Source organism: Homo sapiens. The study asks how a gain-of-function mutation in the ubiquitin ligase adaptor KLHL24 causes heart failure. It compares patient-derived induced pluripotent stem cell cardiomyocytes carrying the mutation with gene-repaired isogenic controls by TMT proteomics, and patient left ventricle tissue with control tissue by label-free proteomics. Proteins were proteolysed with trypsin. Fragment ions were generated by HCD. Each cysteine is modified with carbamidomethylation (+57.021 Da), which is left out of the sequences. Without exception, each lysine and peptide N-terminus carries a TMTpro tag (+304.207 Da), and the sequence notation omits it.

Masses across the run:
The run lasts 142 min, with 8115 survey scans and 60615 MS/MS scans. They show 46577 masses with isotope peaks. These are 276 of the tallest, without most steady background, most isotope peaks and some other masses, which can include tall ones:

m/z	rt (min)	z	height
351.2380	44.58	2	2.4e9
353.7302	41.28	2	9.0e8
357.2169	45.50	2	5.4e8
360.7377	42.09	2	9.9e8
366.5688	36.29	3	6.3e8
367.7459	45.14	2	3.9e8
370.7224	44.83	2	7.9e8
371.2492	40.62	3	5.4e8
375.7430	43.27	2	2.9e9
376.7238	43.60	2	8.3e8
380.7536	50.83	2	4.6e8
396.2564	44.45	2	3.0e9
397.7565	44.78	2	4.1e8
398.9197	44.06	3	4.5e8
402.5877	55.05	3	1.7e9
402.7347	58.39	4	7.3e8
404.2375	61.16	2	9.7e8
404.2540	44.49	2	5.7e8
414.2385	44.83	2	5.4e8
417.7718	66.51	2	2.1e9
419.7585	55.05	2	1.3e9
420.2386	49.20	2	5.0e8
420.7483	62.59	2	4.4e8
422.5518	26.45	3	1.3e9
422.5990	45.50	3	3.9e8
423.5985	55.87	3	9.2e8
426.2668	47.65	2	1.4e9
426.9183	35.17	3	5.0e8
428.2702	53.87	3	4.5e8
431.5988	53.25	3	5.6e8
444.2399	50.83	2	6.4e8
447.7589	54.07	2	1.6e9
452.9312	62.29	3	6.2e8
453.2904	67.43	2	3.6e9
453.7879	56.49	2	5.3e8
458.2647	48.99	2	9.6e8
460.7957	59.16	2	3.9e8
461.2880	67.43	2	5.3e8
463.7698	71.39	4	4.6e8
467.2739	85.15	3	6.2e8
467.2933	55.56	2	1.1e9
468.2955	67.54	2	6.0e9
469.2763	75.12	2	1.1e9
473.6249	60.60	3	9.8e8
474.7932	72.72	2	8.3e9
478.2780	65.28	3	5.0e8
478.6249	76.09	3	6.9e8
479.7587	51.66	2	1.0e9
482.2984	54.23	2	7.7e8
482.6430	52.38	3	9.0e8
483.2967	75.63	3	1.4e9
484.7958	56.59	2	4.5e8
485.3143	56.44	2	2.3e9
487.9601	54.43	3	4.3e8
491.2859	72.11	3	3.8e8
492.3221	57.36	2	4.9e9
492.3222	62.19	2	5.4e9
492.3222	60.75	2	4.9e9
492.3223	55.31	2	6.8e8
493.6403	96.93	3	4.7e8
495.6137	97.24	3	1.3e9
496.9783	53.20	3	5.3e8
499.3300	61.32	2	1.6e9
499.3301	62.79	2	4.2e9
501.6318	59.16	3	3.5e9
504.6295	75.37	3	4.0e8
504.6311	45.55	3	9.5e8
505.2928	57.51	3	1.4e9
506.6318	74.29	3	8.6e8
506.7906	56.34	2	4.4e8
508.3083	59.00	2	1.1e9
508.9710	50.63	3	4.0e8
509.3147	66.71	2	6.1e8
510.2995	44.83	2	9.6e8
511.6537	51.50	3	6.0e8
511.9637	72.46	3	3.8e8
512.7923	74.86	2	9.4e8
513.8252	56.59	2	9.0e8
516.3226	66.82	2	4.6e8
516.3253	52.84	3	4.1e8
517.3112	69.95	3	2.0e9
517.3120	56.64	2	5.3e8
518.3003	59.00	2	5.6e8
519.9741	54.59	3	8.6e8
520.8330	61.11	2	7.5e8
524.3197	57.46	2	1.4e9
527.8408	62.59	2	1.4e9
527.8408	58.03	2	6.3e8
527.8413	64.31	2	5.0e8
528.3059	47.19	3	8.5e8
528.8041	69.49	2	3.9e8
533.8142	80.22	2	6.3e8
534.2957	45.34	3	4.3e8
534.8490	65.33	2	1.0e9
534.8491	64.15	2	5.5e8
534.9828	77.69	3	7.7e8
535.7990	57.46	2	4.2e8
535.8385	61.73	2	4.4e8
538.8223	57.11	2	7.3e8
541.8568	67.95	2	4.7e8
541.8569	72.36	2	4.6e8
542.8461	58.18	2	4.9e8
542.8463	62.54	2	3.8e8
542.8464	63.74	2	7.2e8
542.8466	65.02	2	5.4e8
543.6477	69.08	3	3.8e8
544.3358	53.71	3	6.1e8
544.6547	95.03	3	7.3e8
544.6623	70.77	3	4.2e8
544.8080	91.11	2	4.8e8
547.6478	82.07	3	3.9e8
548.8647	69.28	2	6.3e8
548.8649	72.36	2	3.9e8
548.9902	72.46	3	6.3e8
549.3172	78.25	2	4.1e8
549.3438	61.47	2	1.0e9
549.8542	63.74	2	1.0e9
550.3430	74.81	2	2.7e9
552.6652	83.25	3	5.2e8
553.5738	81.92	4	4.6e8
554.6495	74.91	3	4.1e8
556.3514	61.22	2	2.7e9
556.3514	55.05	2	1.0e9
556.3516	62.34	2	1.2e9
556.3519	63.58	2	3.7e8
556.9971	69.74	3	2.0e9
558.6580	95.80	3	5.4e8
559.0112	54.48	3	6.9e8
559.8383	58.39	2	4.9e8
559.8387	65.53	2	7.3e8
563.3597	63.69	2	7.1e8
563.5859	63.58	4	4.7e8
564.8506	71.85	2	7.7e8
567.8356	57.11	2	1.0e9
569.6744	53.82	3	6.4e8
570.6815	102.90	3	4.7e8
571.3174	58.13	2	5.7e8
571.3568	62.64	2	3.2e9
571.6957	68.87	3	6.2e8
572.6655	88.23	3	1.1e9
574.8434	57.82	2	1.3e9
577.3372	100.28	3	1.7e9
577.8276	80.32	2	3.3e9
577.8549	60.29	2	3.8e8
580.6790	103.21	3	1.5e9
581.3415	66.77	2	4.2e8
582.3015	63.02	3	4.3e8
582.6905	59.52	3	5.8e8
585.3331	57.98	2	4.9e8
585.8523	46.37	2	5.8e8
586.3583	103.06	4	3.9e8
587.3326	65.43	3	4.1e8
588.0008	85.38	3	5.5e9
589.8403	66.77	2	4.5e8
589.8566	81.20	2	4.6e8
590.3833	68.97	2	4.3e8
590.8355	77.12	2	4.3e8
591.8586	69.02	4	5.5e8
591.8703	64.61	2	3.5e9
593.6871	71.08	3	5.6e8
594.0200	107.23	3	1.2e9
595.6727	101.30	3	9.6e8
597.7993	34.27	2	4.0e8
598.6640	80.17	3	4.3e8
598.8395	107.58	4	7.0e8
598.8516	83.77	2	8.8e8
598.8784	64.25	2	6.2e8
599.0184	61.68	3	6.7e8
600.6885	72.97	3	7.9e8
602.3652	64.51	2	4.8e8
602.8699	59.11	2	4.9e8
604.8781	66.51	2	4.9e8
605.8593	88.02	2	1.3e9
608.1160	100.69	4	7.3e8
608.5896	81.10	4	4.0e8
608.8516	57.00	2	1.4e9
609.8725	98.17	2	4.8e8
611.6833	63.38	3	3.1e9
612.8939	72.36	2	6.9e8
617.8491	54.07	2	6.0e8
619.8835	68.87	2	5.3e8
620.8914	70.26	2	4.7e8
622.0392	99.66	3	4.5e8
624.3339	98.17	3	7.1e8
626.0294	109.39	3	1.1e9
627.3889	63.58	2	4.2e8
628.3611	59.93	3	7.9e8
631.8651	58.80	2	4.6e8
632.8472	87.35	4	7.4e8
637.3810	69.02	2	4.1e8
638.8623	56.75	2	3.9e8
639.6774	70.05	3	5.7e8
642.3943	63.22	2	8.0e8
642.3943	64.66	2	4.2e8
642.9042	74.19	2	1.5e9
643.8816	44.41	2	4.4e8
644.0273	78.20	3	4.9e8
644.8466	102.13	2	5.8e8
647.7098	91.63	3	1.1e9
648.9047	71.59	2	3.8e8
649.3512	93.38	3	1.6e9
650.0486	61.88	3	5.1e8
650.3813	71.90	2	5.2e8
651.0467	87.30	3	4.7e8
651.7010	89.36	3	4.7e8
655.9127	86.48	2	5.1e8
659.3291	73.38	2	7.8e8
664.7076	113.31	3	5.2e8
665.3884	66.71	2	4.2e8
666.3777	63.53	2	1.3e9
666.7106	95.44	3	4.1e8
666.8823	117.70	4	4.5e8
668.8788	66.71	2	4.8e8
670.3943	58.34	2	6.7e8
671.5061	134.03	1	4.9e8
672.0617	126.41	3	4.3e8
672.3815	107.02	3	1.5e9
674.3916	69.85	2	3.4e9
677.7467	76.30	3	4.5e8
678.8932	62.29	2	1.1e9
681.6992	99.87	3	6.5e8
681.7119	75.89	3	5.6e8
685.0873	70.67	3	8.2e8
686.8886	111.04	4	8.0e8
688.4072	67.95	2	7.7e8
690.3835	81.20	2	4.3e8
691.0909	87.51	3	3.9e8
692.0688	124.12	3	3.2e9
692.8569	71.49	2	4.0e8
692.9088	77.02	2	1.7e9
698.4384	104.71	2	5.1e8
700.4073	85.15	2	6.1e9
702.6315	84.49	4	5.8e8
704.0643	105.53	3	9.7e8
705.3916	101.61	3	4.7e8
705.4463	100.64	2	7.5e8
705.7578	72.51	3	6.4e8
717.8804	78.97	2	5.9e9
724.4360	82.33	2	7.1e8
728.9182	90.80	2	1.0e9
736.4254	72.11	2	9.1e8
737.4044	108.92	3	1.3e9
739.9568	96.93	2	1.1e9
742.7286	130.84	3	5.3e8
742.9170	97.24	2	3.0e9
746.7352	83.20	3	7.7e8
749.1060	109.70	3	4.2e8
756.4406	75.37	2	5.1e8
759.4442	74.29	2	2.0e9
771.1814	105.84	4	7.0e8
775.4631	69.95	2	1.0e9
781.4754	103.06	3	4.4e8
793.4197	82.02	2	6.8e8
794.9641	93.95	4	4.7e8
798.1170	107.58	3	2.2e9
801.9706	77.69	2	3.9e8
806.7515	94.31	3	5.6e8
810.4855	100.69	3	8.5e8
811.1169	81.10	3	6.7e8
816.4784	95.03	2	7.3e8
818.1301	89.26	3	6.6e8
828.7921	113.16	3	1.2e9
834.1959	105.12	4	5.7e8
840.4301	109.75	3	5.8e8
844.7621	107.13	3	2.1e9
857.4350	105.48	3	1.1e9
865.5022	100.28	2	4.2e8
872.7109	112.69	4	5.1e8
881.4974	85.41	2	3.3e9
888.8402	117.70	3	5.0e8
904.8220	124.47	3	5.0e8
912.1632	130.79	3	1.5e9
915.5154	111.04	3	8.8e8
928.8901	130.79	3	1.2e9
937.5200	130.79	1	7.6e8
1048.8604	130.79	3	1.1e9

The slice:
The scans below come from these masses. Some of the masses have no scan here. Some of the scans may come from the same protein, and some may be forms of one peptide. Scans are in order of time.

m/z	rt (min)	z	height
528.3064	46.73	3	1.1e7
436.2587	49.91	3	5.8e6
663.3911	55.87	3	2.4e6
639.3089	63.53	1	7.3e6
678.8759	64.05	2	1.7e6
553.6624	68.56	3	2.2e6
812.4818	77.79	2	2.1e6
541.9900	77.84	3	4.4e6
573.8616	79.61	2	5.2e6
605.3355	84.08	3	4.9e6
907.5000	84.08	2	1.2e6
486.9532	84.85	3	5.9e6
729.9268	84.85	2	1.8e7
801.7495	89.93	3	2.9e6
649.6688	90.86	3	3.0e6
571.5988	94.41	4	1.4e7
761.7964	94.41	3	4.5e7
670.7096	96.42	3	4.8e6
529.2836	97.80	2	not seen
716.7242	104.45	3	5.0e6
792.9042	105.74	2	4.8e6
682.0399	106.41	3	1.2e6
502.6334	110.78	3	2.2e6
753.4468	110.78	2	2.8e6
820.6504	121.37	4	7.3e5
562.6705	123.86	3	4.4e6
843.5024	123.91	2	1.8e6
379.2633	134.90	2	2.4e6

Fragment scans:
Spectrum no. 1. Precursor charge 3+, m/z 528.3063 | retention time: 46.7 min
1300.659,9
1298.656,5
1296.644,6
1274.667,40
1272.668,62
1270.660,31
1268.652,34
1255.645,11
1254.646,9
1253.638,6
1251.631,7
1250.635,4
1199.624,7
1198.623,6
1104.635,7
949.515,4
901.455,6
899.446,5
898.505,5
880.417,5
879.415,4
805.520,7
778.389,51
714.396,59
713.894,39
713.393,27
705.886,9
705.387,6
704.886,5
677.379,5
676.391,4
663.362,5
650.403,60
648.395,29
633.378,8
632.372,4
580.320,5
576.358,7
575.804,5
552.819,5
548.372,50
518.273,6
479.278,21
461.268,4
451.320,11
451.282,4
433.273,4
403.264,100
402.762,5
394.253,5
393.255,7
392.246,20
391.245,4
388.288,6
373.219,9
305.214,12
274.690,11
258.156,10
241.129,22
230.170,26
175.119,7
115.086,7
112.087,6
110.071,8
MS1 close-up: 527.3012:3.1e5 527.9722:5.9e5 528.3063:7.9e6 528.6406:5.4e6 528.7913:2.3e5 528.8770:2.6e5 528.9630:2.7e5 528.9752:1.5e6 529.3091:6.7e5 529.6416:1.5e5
First choice: SSPSDTRPK (confidence 0.99)
From: PHD finger protein 6 (PHF6, Q8IWS0)
Labelled peaks:
451.320 → y1
548.372 → y2
274.690 → y2 2+
805.520 → y4
403.264 → y4 2+
1104.635 → y7
552.819 → y7 2+
392.246 → b1
479.278 → b2
663.362 → b4
778.389 → b5
518.273 → b7 2+
461.268 → b2-H2O
451.282 → a2
112.087 → imm R-NH3
305.214 → intact tag

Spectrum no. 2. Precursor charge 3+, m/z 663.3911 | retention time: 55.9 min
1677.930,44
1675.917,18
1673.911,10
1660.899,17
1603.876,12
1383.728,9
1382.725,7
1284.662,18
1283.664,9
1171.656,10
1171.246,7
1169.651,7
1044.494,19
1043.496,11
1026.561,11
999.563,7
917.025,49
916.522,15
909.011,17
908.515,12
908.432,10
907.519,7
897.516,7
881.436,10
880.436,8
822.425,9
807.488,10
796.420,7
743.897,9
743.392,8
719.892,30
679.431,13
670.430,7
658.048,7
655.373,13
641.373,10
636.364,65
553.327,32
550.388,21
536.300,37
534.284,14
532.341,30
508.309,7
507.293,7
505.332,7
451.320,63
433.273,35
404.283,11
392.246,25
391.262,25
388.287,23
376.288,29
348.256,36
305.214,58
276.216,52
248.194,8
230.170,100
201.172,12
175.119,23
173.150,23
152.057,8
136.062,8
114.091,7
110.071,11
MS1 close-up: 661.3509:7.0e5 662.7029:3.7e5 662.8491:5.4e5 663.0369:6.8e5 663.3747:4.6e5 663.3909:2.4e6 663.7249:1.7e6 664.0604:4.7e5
First choice: SKNNEQEVK (confidence 0.90)
From: Ral GTPase-activating protein subunit beta (RALGAPB, Q86X10)
Labelled peaks:
451.320 → y1
550.388 → y2
679.431 → y3
807.488 → y4
392.246 → b1
655.373 → b6 2+
719.892 → b7 2+
305.214 → intact tag

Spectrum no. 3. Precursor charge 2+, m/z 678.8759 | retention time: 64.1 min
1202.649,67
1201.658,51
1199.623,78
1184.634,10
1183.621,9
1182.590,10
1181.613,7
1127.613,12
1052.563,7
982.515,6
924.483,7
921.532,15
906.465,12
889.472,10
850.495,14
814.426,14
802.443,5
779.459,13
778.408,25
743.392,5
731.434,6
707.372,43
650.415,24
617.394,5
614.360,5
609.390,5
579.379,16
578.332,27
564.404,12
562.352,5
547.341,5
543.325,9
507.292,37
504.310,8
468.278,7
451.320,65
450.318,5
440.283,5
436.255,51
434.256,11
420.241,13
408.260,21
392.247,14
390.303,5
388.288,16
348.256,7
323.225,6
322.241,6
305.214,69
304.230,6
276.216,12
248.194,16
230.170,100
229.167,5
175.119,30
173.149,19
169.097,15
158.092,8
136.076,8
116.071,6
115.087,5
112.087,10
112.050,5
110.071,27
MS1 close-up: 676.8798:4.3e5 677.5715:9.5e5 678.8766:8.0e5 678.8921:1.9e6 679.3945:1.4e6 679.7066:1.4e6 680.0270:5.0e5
First choice: YSTSAPAISR (confidence 0.90)
From: Claudin-6 (CLDN6, P56747)
Labelled peaks:
175.119 → y1
543.325 → y5
614.360 → y6
802.443 → y8
889.472 → y9
468.278 → b1
743.392 → b4
814.426 → b5
982.515 → b7
158.092 → y1-NH3
440.283 → a1
112.087 → imm R-NH3
136.076 → imm Y
305.214 → intact tag
Probably mixed in: MAAEAQK (2+), giving y1 451.320, b2 507.292, b3 578.332, y2 579.379, y3 650.415, b4 707.372, b5 778.408, y4 779.459, y5 850.495, b6 906.465, y6 921.532

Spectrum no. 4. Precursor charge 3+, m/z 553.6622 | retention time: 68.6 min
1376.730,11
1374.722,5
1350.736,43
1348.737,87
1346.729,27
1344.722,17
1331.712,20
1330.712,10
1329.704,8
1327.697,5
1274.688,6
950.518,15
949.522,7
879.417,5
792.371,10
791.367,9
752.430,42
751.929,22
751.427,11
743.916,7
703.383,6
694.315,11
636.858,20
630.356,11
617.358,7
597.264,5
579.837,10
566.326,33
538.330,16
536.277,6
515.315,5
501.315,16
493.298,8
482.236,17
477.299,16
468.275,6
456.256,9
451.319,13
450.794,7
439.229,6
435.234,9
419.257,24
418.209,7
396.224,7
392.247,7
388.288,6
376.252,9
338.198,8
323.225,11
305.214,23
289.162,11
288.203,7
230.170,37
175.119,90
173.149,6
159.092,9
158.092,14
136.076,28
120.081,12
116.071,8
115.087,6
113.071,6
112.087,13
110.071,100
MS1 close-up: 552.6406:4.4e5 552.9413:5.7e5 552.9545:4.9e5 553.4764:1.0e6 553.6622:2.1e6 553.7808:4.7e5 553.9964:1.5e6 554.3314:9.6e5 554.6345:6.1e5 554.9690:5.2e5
First choice: YKEENLVR (confidence 0.99)
From: Mechanosensitive cation channel TMEM63A (TMEM63A, O94886)
Labelled peaks:
175.119 → y1
501.315 → y4
630.356 → y5
468.275 → b1
450.794 → b2 2+
515.315 → b3 2+
579.837 → b4 2+
636.858 → b5 2+
158.092 → y1-NH3
112.087 → imm R-NH3
136.076 → imm Y
305.214 → intact tag

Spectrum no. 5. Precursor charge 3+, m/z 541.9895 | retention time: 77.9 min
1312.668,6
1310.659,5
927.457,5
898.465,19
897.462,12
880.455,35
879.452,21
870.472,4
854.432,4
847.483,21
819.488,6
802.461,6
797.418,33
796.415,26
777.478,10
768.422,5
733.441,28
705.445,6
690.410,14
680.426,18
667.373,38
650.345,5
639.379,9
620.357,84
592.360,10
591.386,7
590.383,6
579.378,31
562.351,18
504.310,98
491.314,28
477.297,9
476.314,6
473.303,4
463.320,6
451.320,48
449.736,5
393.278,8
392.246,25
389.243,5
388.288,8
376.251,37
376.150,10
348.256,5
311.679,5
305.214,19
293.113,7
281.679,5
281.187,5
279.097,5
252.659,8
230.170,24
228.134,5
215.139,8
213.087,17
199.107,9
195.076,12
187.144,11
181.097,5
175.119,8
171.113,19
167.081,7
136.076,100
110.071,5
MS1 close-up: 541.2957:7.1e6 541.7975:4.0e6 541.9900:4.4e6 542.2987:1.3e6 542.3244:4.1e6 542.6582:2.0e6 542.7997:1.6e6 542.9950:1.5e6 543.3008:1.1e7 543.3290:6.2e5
First choice: SVELNPTQK (confidence 0.99)
From: E3 SUMO-protein ligase RanBP2 (RANBP2, P49792) (or a close relative)
Labelled peaks:
451.320 → y1
579.378 → y2
680.426 → y3
777.478 → y4
389.243 → y4 2+
392.246 → b1
491.314 → b2
620.357 → b3
733.441 → b4
847.483 → b5
562.351 → y2-NH3
281.679 → y2-NH3 2+
473.303 → b2-H2O
463.320 → a2
592.360 → a3
705.445 → a4
819.488 → a5
305.214 → intact tag

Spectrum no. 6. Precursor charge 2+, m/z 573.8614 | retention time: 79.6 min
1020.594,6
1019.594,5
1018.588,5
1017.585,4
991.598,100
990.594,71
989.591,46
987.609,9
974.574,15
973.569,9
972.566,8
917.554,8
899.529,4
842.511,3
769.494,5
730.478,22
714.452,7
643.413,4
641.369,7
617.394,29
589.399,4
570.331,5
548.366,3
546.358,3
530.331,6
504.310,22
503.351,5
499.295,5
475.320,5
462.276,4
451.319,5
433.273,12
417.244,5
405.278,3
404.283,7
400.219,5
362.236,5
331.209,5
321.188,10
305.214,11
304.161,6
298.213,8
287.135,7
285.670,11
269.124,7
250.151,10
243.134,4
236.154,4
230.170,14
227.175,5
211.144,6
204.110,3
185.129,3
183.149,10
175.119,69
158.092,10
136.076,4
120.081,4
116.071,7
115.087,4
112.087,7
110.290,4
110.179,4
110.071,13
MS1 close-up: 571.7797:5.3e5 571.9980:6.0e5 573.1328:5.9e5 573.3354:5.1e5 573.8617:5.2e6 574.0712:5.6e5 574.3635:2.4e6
First choice: QALLIER (confidence 0.90)
From: Acidic fibroblast growth factor intracellular-binding protein (FIBP, O43427)
Labelled peaks:
175.119 → y1
304.161 → y2
417.244 → y3
530.331 → y4
643.413 → y5
714.452 → y6
433.273 → b1
504.310 → b2
617.394 → b3
730.478 → b4
158.092 → y1-NH3
287.135 → y2-NH3
400.219 → y3-NH3
405.278 → a1
589.399 → a3
298.213 → ALL internal
112.087 → imm R-NH3
305.214 → intact tag

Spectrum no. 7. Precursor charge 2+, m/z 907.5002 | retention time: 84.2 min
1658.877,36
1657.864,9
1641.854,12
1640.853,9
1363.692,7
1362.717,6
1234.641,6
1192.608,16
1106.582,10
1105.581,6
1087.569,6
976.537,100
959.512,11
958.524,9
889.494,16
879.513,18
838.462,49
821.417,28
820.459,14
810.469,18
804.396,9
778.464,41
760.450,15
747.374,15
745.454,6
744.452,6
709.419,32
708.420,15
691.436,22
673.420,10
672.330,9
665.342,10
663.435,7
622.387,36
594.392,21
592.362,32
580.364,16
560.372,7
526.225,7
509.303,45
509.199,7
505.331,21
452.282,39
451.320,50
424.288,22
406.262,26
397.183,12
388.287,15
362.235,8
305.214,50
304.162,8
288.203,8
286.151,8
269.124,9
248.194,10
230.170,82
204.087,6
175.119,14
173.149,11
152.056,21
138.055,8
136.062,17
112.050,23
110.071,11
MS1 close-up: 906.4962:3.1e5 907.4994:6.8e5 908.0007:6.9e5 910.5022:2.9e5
First choice: FGISEPGNQEK (confidence 0.99)
From: E3 SUMO-protein ligase RanBP2 (RANBP2, P49792) (or a close relative)
Labelled peaks:
451.320 → y1
580.364 → y2
708.420 → y3
976.537 → y6
1105.581 → y7
1192.608 → y8
1362.717 → y10
452.282 → b1
509.303 → b2
622.387 → b3
709.419 → b4
838.462 → b5
1106.582 → b8
1234.641 → b9
958.524 → y6-H2O
959.512 → y6-NH3
1087.569 → y7-H2O
820.459 → b5-H2O
424.288 → a1
594.392 → a3
810.469 → a5
269.124 → PGN internal
397.183 → PGNQ internal
526.225 → PGNQE internal
305.214 → intact tag

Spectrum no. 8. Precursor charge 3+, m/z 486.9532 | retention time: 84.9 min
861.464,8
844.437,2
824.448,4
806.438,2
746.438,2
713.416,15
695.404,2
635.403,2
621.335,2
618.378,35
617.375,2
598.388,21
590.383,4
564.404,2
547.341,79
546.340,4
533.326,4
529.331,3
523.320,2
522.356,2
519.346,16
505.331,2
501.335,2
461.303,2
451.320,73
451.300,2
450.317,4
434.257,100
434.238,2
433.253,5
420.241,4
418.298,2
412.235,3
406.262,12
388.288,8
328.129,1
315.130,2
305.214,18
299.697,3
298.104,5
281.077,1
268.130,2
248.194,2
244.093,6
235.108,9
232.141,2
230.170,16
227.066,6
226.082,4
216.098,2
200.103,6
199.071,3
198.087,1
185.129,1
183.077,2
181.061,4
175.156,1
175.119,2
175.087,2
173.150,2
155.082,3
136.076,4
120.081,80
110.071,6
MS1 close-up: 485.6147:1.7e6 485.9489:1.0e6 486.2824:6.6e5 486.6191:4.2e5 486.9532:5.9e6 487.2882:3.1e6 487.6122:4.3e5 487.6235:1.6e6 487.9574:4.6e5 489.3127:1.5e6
First choice: EIAQDFK (confidence 0.99)
From: Histone H3.3 (H3-3A, P84243) (or a close relative)
Labelled peaks:
451.320 → y1
598.388 → y2
299.697 → y2 2+
713.416 → y3
434.257 → b1
547.341 → b2
618.378 → b3
746.438 → b4
861.464 → b5
695.404 → y3-H2O
824.448 → y4-NH3
412.235 → y4-H2O 2+
529.331 → b2-H2O
844.437 → b5-NH3
406.262 → a1
519.346 → a2
590.383 → a3
185.129 → IA internal
200.103 → AQ internal
216.098 → QD-CO internal
244.093 → QD internal
315.130 → AQD internal
120.081 → imm F
305.214 → intact tag

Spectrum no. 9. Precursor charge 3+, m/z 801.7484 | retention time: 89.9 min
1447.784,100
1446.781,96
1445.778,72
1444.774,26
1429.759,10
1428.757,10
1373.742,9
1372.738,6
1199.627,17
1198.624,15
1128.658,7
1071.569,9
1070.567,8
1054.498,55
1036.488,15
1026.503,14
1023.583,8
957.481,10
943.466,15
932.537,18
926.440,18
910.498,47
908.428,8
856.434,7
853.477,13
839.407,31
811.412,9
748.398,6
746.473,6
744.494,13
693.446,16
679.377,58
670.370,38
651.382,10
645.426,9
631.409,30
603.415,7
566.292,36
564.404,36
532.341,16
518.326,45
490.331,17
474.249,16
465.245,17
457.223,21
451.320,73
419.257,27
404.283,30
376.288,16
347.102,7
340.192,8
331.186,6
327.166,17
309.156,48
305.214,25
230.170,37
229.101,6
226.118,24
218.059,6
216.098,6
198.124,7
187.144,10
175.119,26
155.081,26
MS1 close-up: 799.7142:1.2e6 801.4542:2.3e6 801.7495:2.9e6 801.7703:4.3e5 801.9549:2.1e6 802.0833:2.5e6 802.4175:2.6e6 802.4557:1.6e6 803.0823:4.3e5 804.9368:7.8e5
First choice: CTLCSQPGATIGCEIK (confidence 0.99)
From: PHD finger protein 6 (PHF6, Q8IWS0)
Labelled peaks:
451.320 → y1
564.404 → y2
693.446 → y3
853.477 → y4
910.498 → y5
1023.583 → y6
465.245 → b1
566.292 → b2
679.377 → b3
839.407 → b4
926.440 → b5
1054.498 → b6
908.428 → b5-H2O
1036.488 → b6-H2O
651.382 → a3
811.412 → a4
1026.503 → a6
226.118 → PGA internal
327.166 → PGAT internal
347.102 → GCE internal
305.214 → intact tag
Probably mixed in: VQLTGEPVPMAR (2+), giving y1 175.119, y4 474.249, b2 532.341, b3 645.426, y6 670.370, b4 746.473, y8 856.434, b6 932.537, y9 957.481, y10 1070.567, b8 1128.658, y11 1198.624

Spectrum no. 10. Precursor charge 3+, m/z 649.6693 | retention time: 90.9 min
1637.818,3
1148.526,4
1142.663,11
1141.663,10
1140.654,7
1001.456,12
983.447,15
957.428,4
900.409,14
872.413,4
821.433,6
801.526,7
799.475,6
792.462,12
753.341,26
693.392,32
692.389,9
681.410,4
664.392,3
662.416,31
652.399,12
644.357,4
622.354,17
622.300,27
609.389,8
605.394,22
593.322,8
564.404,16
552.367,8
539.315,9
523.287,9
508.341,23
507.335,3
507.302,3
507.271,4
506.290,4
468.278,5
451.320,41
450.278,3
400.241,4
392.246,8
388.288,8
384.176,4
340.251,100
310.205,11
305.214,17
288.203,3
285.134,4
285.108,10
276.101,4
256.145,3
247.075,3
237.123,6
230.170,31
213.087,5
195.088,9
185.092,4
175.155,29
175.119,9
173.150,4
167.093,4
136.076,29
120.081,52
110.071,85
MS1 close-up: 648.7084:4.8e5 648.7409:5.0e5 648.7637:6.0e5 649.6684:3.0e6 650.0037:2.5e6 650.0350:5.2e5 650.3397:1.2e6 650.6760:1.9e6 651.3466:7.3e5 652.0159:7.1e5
First choice: SDDMFTFHGPGK (confidence 0.99)
From: E3 SUMO-protein ligase RanBP2 (RANBP2, P49792)
Labelled peaks:
451.320 → y1
508.341 → y2
605.394 → y3
662.416 → y4
799.475 → y5
400.241 → y5 2+
392.246 → b1
507.271 → b2
622.300 → b3
753.341 → b4
900.409 → b5
1001.456 → b6
1148.526 → b7
983.447 → b6-H2O
872.413 → a5
167.093 → HG-CO internal
195.088 → HG internal
247.075 → DM internal
285.134 → FH internal
110.071 → imm H
120.081 → imm F
305.214 → intact tag

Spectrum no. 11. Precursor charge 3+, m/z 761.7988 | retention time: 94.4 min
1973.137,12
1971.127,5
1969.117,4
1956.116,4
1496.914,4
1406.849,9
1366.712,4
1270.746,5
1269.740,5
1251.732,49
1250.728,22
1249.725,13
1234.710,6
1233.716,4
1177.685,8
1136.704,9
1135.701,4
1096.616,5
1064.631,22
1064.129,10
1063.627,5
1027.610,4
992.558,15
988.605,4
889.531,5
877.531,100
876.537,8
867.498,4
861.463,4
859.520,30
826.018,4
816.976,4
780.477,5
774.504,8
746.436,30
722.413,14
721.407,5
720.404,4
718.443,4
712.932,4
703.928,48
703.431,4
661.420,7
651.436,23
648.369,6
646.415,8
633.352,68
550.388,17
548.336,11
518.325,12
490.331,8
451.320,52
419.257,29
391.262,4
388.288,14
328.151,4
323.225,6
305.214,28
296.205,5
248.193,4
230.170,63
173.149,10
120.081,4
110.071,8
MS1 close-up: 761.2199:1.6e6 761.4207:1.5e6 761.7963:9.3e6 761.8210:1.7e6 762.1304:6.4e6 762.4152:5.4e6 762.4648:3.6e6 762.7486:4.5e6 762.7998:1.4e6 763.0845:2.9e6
First choice: NVDILKDPETVK (confidence 0.99)
From: Exportin-1 (XPO1, O14980)
Labelled peaks:
451.320 → y1
550.388 → y2
651.436 → y3
780.477 → y4
877.531 → y5
992.558 → y6
712.932 → y7 2+
826.018 → y9 2+
419.257 → b1
518.325 → b2
633.352 → b3
746.436 → b4
859.520 → b5
646.415 → b6 2+
1406.849 → b7
703.928 → b7 2+
816.976 → b9 2+
867.498 → b10 2+
391.262 → a1
490.331 → a2
718.443 → a4
328.151 → PET internal
548.336 → KD internal
661.420 → LKD internal
774.504 → DILK internal
305.214 → intact tag

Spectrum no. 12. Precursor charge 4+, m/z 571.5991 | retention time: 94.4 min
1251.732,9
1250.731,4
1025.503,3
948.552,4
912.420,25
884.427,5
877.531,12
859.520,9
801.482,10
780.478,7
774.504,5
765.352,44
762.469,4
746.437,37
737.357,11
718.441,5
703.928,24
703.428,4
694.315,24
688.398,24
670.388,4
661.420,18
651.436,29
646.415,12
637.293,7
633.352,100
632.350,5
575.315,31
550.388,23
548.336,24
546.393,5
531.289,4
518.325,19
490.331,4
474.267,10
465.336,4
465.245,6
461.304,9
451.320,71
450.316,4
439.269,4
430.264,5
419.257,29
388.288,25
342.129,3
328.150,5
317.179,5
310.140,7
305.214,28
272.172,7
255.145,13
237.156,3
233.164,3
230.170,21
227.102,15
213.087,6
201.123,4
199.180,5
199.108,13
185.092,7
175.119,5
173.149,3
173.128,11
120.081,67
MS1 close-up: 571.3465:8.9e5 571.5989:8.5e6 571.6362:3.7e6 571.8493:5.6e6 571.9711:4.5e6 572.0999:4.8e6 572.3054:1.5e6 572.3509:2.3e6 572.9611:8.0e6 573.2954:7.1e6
Same neutral mass as scan 11, in a different charge state and at about the same time. The peaks in common include that scan's b5, b6 2+, b7 2+, y1, y2, y3, y4 and y5.
First choice: NVDILKDPETVK (confidence 0.99)
From: Exportin-1 (XPO1, O14980)
Labelled peaks:
451.320 → y1
550.388 → y2
651.436 → y3
780.478 → y4
877.531 → y5
439.269 → y5 2+
419.257 → b1
518.325 → b2
633.352 → b3
746.437 → b4
859.520 → b5
646.415 → b6 2+
703.928 → b7 2+
762.469 → y4-H2O
430.264 → y5-H2O 2+
490.331 → a2
718.441 → a4
173.128 → TV-CO internal
185.092 → DP-CO internal
199.108 → PE-CO internal
201.123 → TV internal
213.087 → DP internal
227.102 → PE internal
310.140 → PET-H2O internal
328.150 → PET internal
342.129 → DPE internal
546.393 → LK internal
548.336 → KD internal
661.420 → LKD internal
774.504 → DILK internal
305.214 → intact tag

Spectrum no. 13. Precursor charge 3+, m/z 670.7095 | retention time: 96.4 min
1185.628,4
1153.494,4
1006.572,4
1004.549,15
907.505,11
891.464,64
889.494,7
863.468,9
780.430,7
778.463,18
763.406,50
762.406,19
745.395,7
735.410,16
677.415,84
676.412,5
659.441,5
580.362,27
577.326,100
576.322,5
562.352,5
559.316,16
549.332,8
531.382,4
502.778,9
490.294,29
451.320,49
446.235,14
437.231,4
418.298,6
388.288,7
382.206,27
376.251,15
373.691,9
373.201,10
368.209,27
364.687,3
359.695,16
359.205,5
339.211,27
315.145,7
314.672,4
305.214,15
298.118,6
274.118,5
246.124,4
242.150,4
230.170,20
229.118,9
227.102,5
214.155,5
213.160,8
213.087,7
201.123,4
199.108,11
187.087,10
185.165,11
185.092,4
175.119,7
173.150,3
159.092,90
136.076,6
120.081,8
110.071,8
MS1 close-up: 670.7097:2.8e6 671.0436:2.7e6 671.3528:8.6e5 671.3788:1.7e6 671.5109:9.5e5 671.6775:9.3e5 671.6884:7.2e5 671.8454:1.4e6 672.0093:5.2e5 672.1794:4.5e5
First choice: ANSWQLVETPEK (confidence 0.99)
From: Disks large-associated protein 4 (DLGAP4, Q9Y2H0)
Labelled peaks:
451.320 → y1
580.362 → y2
677.415 → y3
339.211 → y3 2+
778.463 → y4
907.505 → y5
1006.572 → y6
376.251 → b1
490.294 → b2
577.326 → b3
763.406 → b4
891.464 → b5
1004.549 → b6
562.352 → y2-H2O
889.494 → y5-H2O
559.316 → b3-H2O
745.395 → b4-H2O
549.332 → a3
735.410 → a4
863.468 → a5
185.165 → LV-CO internal
199.108 → TP internal
201.123 → VE-CO internal
213.160 → LV internal
214.155 → QL-CO internal
227.102 → PE internal
229.118 → VE internal
242.150 → QL internal
246.124 → SW-CO internal
274.118 → SW internal
315.145 → WQ internal
159.092 → imm W
305.214 → intact tag

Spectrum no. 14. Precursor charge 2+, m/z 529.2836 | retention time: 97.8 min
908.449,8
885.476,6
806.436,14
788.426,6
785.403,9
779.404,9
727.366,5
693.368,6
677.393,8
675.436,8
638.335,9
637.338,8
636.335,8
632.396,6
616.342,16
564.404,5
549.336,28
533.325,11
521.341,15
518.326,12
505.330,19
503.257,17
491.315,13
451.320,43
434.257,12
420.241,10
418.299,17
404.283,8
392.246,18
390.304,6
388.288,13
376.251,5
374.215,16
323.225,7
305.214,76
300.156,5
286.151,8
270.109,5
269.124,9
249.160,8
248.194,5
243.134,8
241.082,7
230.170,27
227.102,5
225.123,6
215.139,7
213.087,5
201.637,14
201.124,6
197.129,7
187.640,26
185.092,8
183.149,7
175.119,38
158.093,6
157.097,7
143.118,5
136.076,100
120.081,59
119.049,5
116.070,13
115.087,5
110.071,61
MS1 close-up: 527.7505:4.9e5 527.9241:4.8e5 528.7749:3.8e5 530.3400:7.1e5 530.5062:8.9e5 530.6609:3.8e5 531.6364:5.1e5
First choice: unknown

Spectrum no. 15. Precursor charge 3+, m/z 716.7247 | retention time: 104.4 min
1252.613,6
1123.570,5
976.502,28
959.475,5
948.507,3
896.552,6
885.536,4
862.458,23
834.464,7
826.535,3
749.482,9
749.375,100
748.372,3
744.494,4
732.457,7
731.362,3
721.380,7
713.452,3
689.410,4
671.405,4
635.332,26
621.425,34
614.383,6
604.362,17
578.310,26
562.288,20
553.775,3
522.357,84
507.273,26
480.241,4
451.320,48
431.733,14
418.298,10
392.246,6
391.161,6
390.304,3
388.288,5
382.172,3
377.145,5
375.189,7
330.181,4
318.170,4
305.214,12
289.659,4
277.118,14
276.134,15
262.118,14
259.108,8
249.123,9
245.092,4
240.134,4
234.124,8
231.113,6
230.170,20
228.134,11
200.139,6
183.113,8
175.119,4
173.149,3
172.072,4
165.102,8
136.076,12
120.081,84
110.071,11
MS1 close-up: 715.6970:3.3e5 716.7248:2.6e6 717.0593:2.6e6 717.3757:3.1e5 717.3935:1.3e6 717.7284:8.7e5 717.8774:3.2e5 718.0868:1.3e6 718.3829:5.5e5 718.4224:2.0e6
First choice: SDAGNLNFEFQVAK (confidence 0.99)
From: E3 SUMO-protein ligase RanBP2 (RANBP2, P49792)
Labelled peaks:
451.320 → y1
522.357 → y2
621.425 → y3
749.482 → y4
896.552 → y5
392.246 → b1
507.273 → b2
578.310 → b3
635.332 → b4
749.375 → b5
862.458 → b6
976.502 → b7
1123.570 → b8
1252.613 → b9
732.457 → y4-NH3
731.362 → b5-H2O
959.475 → b7-NH3
721.380 → a5
834.464 → a6
948.507 → a7
172.072 → GN internal
200.139 → NL-CO internal
228.134 → NL internal
234.124 → NF-CO internal
249.123 → FE-CO internal
259.108 → FE-H2O internal
262.118 → NF internal
276.134 → FQ internal
277.118 → FE internal
391.161 → NFE internal
120.081 → imm F
305.214 → intact tag

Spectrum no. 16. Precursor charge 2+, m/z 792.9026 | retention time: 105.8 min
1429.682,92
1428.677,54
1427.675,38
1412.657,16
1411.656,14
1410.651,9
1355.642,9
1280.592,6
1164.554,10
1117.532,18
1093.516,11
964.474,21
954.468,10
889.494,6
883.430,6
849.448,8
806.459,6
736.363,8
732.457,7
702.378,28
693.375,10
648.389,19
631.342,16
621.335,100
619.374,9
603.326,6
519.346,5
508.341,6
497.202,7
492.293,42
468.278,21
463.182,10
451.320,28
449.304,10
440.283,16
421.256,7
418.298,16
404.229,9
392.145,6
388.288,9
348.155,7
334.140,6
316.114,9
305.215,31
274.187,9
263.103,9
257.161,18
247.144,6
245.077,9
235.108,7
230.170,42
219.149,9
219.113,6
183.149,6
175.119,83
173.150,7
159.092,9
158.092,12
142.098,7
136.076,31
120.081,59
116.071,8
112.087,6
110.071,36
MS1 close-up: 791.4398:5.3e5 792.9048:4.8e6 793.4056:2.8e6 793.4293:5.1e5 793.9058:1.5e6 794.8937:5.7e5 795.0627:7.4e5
First choice: YYAFDEAFVR (confidence 0.99)
From: Acidic fibroblast growth factor intracellular-binding protein (FIBP, O43427)
Labelled peaks:
175.119 → y1
274.187 → y2
421.256 → y3
492.293 → y4
621.335 → y5
736.363 → y6
883.430 → y7
954.468 → y8
1117.532 → y9
468.278 → b1
631.342 → b2
702.378 → b3
849.448 → b4
964.474 → b5
1093.516 → b6
1164.554 → b7
158.092 → y1-NH3
257.161 → y2-NH3
404.229 → y3-NH3
603.326 → y5-H2O
440.283 → a1
219.113 → AF internal
219.149 → FV-CO internal
235.108 → YA internal
245.077 → DE internal
247.144 → FV internal
263.103 → FD internal
316.114 → DEA internal
334.140 → AFD internal
348.155 → EAF internal
392.145 → FDE internal
463.182 → AFDE internal
497.202 → YAFD internal
112.087 → imm R-NH3
120.081 → imm F
136.076 → imm Y
305.215 → intact tag

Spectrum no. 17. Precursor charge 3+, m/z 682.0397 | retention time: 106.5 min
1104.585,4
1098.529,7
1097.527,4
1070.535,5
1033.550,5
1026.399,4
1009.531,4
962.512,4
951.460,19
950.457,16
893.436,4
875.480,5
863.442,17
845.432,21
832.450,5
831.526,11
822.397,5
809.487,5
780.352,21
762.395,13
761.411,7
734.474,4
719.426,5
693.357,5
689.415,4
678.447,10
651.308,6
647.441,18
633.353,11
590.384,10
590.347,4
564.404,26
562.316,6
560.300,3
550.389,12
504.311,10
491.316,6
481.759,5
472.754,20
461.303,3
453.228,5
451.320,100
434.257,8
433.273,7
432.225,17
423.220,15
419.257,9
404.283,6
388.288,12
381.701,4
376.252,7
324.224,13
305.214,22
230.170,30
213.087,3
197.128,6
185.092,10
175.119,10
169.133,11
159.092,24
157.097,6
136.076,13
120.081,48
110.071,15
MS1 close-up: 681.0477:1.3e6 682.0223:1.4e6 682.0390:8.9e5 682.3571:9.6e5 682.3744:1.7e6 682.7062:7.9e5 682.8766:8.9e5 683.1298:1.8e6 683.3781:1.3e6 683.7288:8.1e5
First choice: AQEETVAAMMNIK (confidence 0.99)
From: Rho GTPase-activating protein 42 (ARHGAP42, A6NI28)
Labelled peaks:
451.320 → y1
564.404 → y2
678.447 → y3
809.487 → y4
376.252 → b1
504.311 → b2
633.353 → b3
762.395 → b4
863.442 → b5
962.512 → b6
1033.550 → b7
1104.585 → b8
845.432 → b5-H2O
305.214 → intact tag
Probably mixed in: EGCEIGFIPSPVK (3+), giving y2 550.389, y3 647.441, b3 651.308, y4 734.474, b4 780.352, y5 831.526, b5 893.436, b6 950.457, b7 1097.527

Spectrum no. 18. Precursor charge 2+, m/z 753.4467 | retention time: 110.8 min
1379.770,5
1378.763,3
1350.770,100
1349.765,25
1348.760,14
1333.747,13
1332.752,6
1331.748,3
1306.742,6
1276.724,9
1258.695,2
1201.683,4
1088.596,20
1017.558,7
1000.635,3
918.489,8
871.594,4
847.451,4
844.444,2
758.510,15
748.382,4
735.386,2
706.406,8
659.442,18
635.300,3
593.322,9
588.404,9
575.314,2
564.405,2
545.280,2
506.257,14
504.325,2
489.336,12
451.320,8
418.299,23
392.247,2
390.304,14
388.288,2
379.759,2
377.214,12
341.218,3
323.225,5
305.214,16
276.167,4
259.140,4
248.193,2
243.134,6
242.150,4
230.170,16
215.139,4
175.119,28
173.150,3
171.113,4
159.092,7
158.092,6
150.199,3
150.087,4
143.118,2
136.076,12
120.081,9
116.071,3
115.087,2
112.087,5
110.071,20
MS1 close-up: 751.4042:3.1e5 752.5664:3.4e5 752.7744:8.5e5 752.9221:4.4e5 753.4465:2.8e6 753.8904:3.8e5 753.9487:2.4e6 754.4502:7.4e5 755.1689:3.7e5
First choice: IAVAVLEETTR (confidence 0.99)
From: E3 SUMO-protein ligase RanBP2 (RANBP2, P49792) (or a close relative)
Labelled peaks:
175.119 → y1
276.167 → y2
377.214 → y3
506.257 → y4
635.300 → y5
748.382 → y6
847.451 → y7
918.489 → y8
1017.558 → y9
1088.596 → y10
418.299 → b1
489.336 → b2
588.404 → b3
659.442 → b4
758.510 → b5
871.594 → b6
1000.635 → b7
158.092 → y1-NH3
259.140 → y2-NH3
390.304 → a1
242.150 → AVA internal
341.218 → AVAV internal
112.087 → imm R-NH3
305.214 → intact tag
Probably mixed in: SNSLLESTDYWLQNQR (3+), giving y4 545.280, b3 593.322, b4 706.406, y6 844.444

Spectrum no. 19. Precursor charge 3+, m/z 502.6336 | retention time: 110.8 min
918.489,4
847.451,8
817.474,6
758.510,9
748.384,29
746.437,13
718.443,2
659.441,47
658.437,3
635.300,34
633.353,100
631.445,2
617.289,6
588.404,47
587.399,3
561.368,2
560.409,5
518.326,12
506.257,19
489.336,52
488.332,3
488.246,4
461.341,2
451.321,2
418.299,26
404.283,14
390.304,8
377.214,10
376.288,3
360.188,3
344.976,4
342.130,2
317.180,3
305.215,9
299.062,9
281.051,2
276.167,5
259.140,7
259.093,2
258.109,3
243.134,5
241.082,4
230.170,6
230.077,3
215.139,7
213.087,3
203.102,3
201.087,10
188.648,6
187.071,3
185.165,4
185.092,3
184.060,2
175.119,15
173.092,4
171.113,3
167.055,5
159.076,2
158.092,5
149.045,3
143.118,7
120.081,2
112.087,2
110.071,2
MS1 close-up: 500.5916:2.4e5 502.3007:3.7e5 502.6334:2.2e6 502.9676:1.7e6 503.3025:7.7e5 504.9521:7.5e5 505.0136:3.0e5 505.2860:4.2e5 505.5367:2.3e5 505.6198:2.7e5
The same neutral mass as scan 18, at another charge and at about the same time. Recurring here: that scan's y1, y2, y3, y4, y5, y6, y7 and y8.
First choice: IAVAVLEETTR (confidence 0.99)
From: E3 SUMO-protein ligase RanBP2 (RANBP2, P49792) (or a close relative)
Labelled peaks:
175.119 → y1
276.167 → y2
377.214 → y3
506.257 → y4
635.300 → y5
748.384 → y6
847.451 → y7
918.489 → y8
418.299 → b1
489.336 → b2
588.404 → b3
659.441 → b4
758.510 → b5
158.092 → y1-NH3
259.140 → y2-NH3
360.188 → y3-NH3
488.246 → y4-H2O
617.289 → y5-H2O
390.304 → a1
461.341 → a2
560.409 → a3
631.445 → a4
143.118 → AV-CO internal
171.113 → AV internal
185.092 → TT-H2O internal
203.102 → TT internal
215.139 → LE-CO internal
241.082 → EE-H2O internal
243.134 → LE internal
259.093 → EE internal
112.087 → imm R-NH3
305.215 → intact tag

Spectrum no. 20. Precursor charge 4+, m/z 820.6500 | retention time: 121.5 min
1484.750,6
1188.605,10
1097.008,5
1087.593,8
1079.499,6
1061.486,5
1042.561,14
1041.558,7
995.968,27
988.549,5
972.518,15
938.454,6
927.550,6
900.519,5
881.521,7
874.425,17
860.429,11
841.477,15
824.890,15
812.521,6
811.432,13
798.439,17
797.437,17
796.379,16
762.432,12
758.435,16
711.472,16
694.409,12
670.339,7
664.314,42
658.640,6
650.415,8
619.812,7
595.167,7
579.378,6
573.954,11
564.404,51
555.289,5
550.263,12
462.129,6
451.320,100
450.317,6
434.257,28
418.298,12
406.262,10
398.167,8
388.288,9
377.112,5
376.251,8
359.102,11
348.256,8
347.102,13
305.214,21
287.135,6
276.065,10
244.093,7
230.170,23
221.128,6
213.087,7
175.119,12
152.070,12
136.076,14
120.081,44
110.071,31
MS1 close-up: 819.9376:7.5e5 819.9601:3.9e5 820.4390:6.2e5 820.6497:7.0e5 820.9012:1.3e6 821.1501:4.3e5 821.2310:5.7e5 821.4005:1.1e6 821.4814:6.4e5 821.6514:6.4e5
First choice: LFEFMHETHDGVQDMACDTFIK (confidence 0.99)
From: Exportin-1 (XPO1, O14980)
Labelled peaks:
451.320 → y1
564.404 → y2
711.472 → y3
812.521 → y4
927.550 → y5
418.298 → b1
694.409 → b3
841.477 → b4
972.518 → b5
555.289 → b6 2+
619.812 → b7 2+
670.339 → b8 2+
796.379 → b10 2+
824.890 → b11 2+
550.263 → b11 3+
874.425 → b12 2+
938.454 → b13 2+
995.968 → b14 2+
664.314 → b14 3+
1061.486 → b15 2+
1097.008 → b16 2+
244.093 → QD internal
276.065 → CD internal
347.102 → ACD internal
359.102 → CDT-H2O internal
377.112 → CDT internal
110.071 → imm H
120.081 → imm F
305.214 → intact tag

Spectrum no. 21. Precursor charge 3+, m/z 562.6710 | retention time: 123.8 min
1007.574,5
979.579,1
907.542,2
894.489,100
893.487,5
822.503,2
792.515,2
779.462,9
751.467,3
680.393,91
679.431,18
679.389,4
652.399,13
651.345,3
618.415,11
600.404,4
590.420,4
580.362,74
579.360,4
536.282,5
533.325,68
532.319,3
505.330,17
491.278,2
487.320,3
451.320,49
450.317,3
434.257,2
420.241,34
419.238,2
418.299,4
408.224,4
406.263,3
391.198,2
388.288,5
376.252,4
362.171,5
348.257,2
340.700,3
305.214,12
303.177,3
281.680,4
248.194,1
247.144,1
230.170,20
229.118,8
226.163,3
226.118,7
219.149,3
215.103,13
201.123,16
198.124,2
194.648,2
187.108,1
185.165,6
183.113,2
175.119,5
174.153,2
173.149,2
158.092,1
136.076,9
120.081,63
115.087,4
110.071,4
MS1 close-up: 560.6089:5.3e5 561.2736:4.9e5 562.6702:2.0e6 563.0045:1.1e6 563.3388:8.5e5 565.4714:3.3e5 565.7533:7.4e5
First choice: DLFVDLVEK (confidence 0.99)
From: Acidic fibroblast growth factor intracellular-binding protein (FIBP, O43427)
Labelled peaks:
451.320 → y1
226.163 → y1 2+
580.362 → y2
679.431 → y3
792.515 → y4
907.542 → y5
420.241 → b1
533.325 → b2
680.393 → b3
779.462 → b4
894.489 → b5
1007.574 → b6
281.680 → y2-H2O 2+
505.330 → a2
652.399 → a3
751.467 → a4
979.579 → a6
187.108 → VD-CO internal
201.123 → DL-CO internal
215.103 → VD internal
219.149 → FV-CO internal
229.118 → DL internal
247.144 → FV internal
362.171 → FVD internal
120.081 → imm F
305.214 → intact tag

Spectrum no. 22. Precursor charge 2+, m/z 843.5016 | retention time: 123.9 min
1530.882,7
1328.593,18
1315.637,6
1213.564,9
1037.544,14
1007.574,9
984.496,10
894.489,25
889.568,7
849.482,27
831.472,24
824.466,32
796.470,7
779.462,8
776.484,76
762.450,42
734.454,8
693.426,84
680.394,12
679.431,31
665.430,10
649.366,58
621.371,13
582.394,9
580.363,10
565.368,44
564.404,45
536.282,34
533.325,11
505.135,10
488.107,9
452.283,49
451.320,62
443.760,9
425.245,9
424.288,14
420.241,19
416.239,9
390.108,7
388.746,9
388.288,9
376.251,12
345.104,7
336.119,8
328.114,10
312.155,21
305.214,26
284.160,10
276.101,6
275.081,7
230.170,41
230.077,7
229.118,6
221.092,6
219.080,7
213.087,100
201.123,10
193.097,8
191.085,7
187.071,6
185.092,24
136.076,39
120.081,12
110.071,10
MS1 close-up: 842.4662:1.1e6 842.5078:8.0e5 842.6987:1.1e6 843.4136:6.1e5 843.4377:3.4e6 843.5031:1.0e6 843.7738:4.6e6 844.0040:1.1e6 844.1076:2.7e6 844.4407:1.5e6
The same neutral mass as scan 21, at another charge and at about the same time. Shared peaks include that scan's b2, b3, b4, b5, b6, y1, y2 and y3.
First choice: DLFVDLVEK (confidence 0.99)
From: Acidic fibroblast growth factor intracellular-binding protein (FIBP, O43427)
Labelled peaks:
451.320 → y1
580.363 → y2
679.431 → y3
420.241 → b1
533.325 → b2
680.394 → b3
779.462 → b4
894.489 → b5
1007.574 → b6
120.081 → imm F
305.214 → intact tag
Probably mixed in: FLQMCNDDPDVLPDLK (3+), giving y2 564.404, b2 565.368, b3 693.426, y4 776.484, b4 824.466, y5 889.568, b5 984.496, b7 1213.564, b8 1328.593

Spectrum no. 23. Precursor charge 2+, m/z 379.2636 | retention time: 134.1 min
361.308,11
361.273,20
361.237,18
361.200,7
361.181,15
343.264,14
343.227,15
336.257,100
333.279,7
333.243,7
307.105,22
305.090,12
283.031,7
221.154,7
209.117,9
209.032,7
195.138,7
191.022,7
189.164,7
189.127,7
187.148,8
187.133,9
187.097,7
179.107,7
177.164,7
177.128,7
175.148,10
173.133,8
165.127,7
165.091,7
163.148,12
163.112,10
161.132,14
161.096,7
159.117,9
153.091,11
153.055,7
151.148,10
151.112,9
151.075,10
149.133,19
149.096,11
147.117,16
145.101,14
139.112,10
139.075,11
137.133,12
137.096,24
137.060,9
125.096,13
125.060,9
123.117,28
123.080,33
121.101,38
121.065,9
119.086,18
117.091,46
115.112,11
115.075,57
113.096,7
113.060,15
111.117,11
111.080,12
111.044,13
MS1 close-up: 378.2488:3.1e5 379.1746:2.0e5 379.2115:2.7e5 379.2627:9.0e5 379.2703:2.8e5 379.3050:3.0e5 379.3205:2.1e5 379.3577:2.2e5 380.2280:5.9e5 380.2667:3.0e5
First choice: unidentified

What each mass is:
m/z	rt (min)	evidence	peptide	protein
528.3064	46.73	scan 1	SSPSDTRPK	PHF6
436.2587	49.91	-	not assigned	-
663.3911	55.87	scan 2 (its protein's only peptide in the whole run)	SKNNEQEVK	RALGAPB (rests on one peptide)
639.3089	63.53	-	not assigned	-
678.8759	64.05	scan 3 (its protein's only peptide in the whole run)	YSTSAPAISR	CLDN6 (rests on one peptide)
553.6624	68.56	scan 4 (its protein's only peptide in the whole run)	YKEENLVR	TMEM63A (rests on one peptide)
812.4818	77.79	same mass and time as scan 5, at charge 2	SVELNPTQK	RANBP2 (or a close relative)
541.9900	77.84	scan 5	SVELNPTQK	RANBP2 (or a close relative)
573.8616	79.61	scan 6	QALLIER	FIBP
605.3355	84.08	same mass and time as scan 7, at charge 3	FGISEPGNQEK	RANBP2 (or a close relative)
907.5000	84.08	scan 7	FGISEPGNQEK	RANBP2 (or a close relative)
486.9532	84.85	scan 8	EIAQDFK	H3-3A (or a close relative)
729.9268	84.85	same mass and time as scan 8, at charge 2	EIAQDFK	H3-3A (or a close relative)
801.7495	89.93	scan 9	CTLCSQPGATIGCEIK	PHF6
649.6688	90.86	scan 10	SDDMFTFHGPGK	RANBP2
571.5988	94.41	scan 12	NVDILKDPETVK	XPO1
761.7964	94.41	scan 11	NVDILKDPETVK	XPO1
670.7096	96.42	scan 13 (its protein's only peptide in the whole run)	ANSWQLVETPEK	DLGAP4 (rests on one peptide)
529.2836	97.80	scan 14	not assigned	-
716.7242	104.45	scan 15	SDAGNLNFEFQVAK	RANBP2
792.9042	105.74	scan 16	YYAFDEAFVR	FIBP
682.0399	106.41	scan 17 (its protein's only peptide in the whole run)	AQEETVAAMMNIK	ARHGAP42 (rests on one peptide)
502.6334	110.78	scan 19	IAVAVLEETTR	RANBP2 (or a close relative)
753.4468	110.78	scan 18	IAVAVLEETTR	RANBP2 (or a close relative)
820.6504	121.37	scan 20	LFEFMHETHDGVQDMACDTFIK	XPO1
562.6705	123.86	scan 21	DLFVDLVEK	FIBP
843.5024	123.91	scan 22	DLFVDLVEK	FIBP
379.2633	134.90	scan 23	not assigned	-

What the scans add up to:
- Scans 1 and 9: 2 peptides of PHD finger protein 6 (PHF6, Q8IWS0). These scans cover residues 203-211 and 280-295 of its 365 residues.
- Scans 5, 7, 10, 15, 18 and 19: 5 peptides of E3 SUMO-protein ligase RanBP2 (RANBP2, P49792). These scans cover residues 86-94, 1128-1139, 1337-1350, 1900-1910 and 2467-2477 of its 3224 residues. 3 of the peptides could also come from a close relative.
- Scans 6, 16, 21 and 22: 3 peptides of Acidic fibroblast growth factor intracellular-binding protein (FIBP, O43427). These scans cover residues 89-105 and 301-309 of its 364 residues.
- Scans 11, 12 and 20: 2 peptides of Exportin-1 (XPO1, O14980). These scans cover residues 569-590 and 675-686 of its 1071 residues.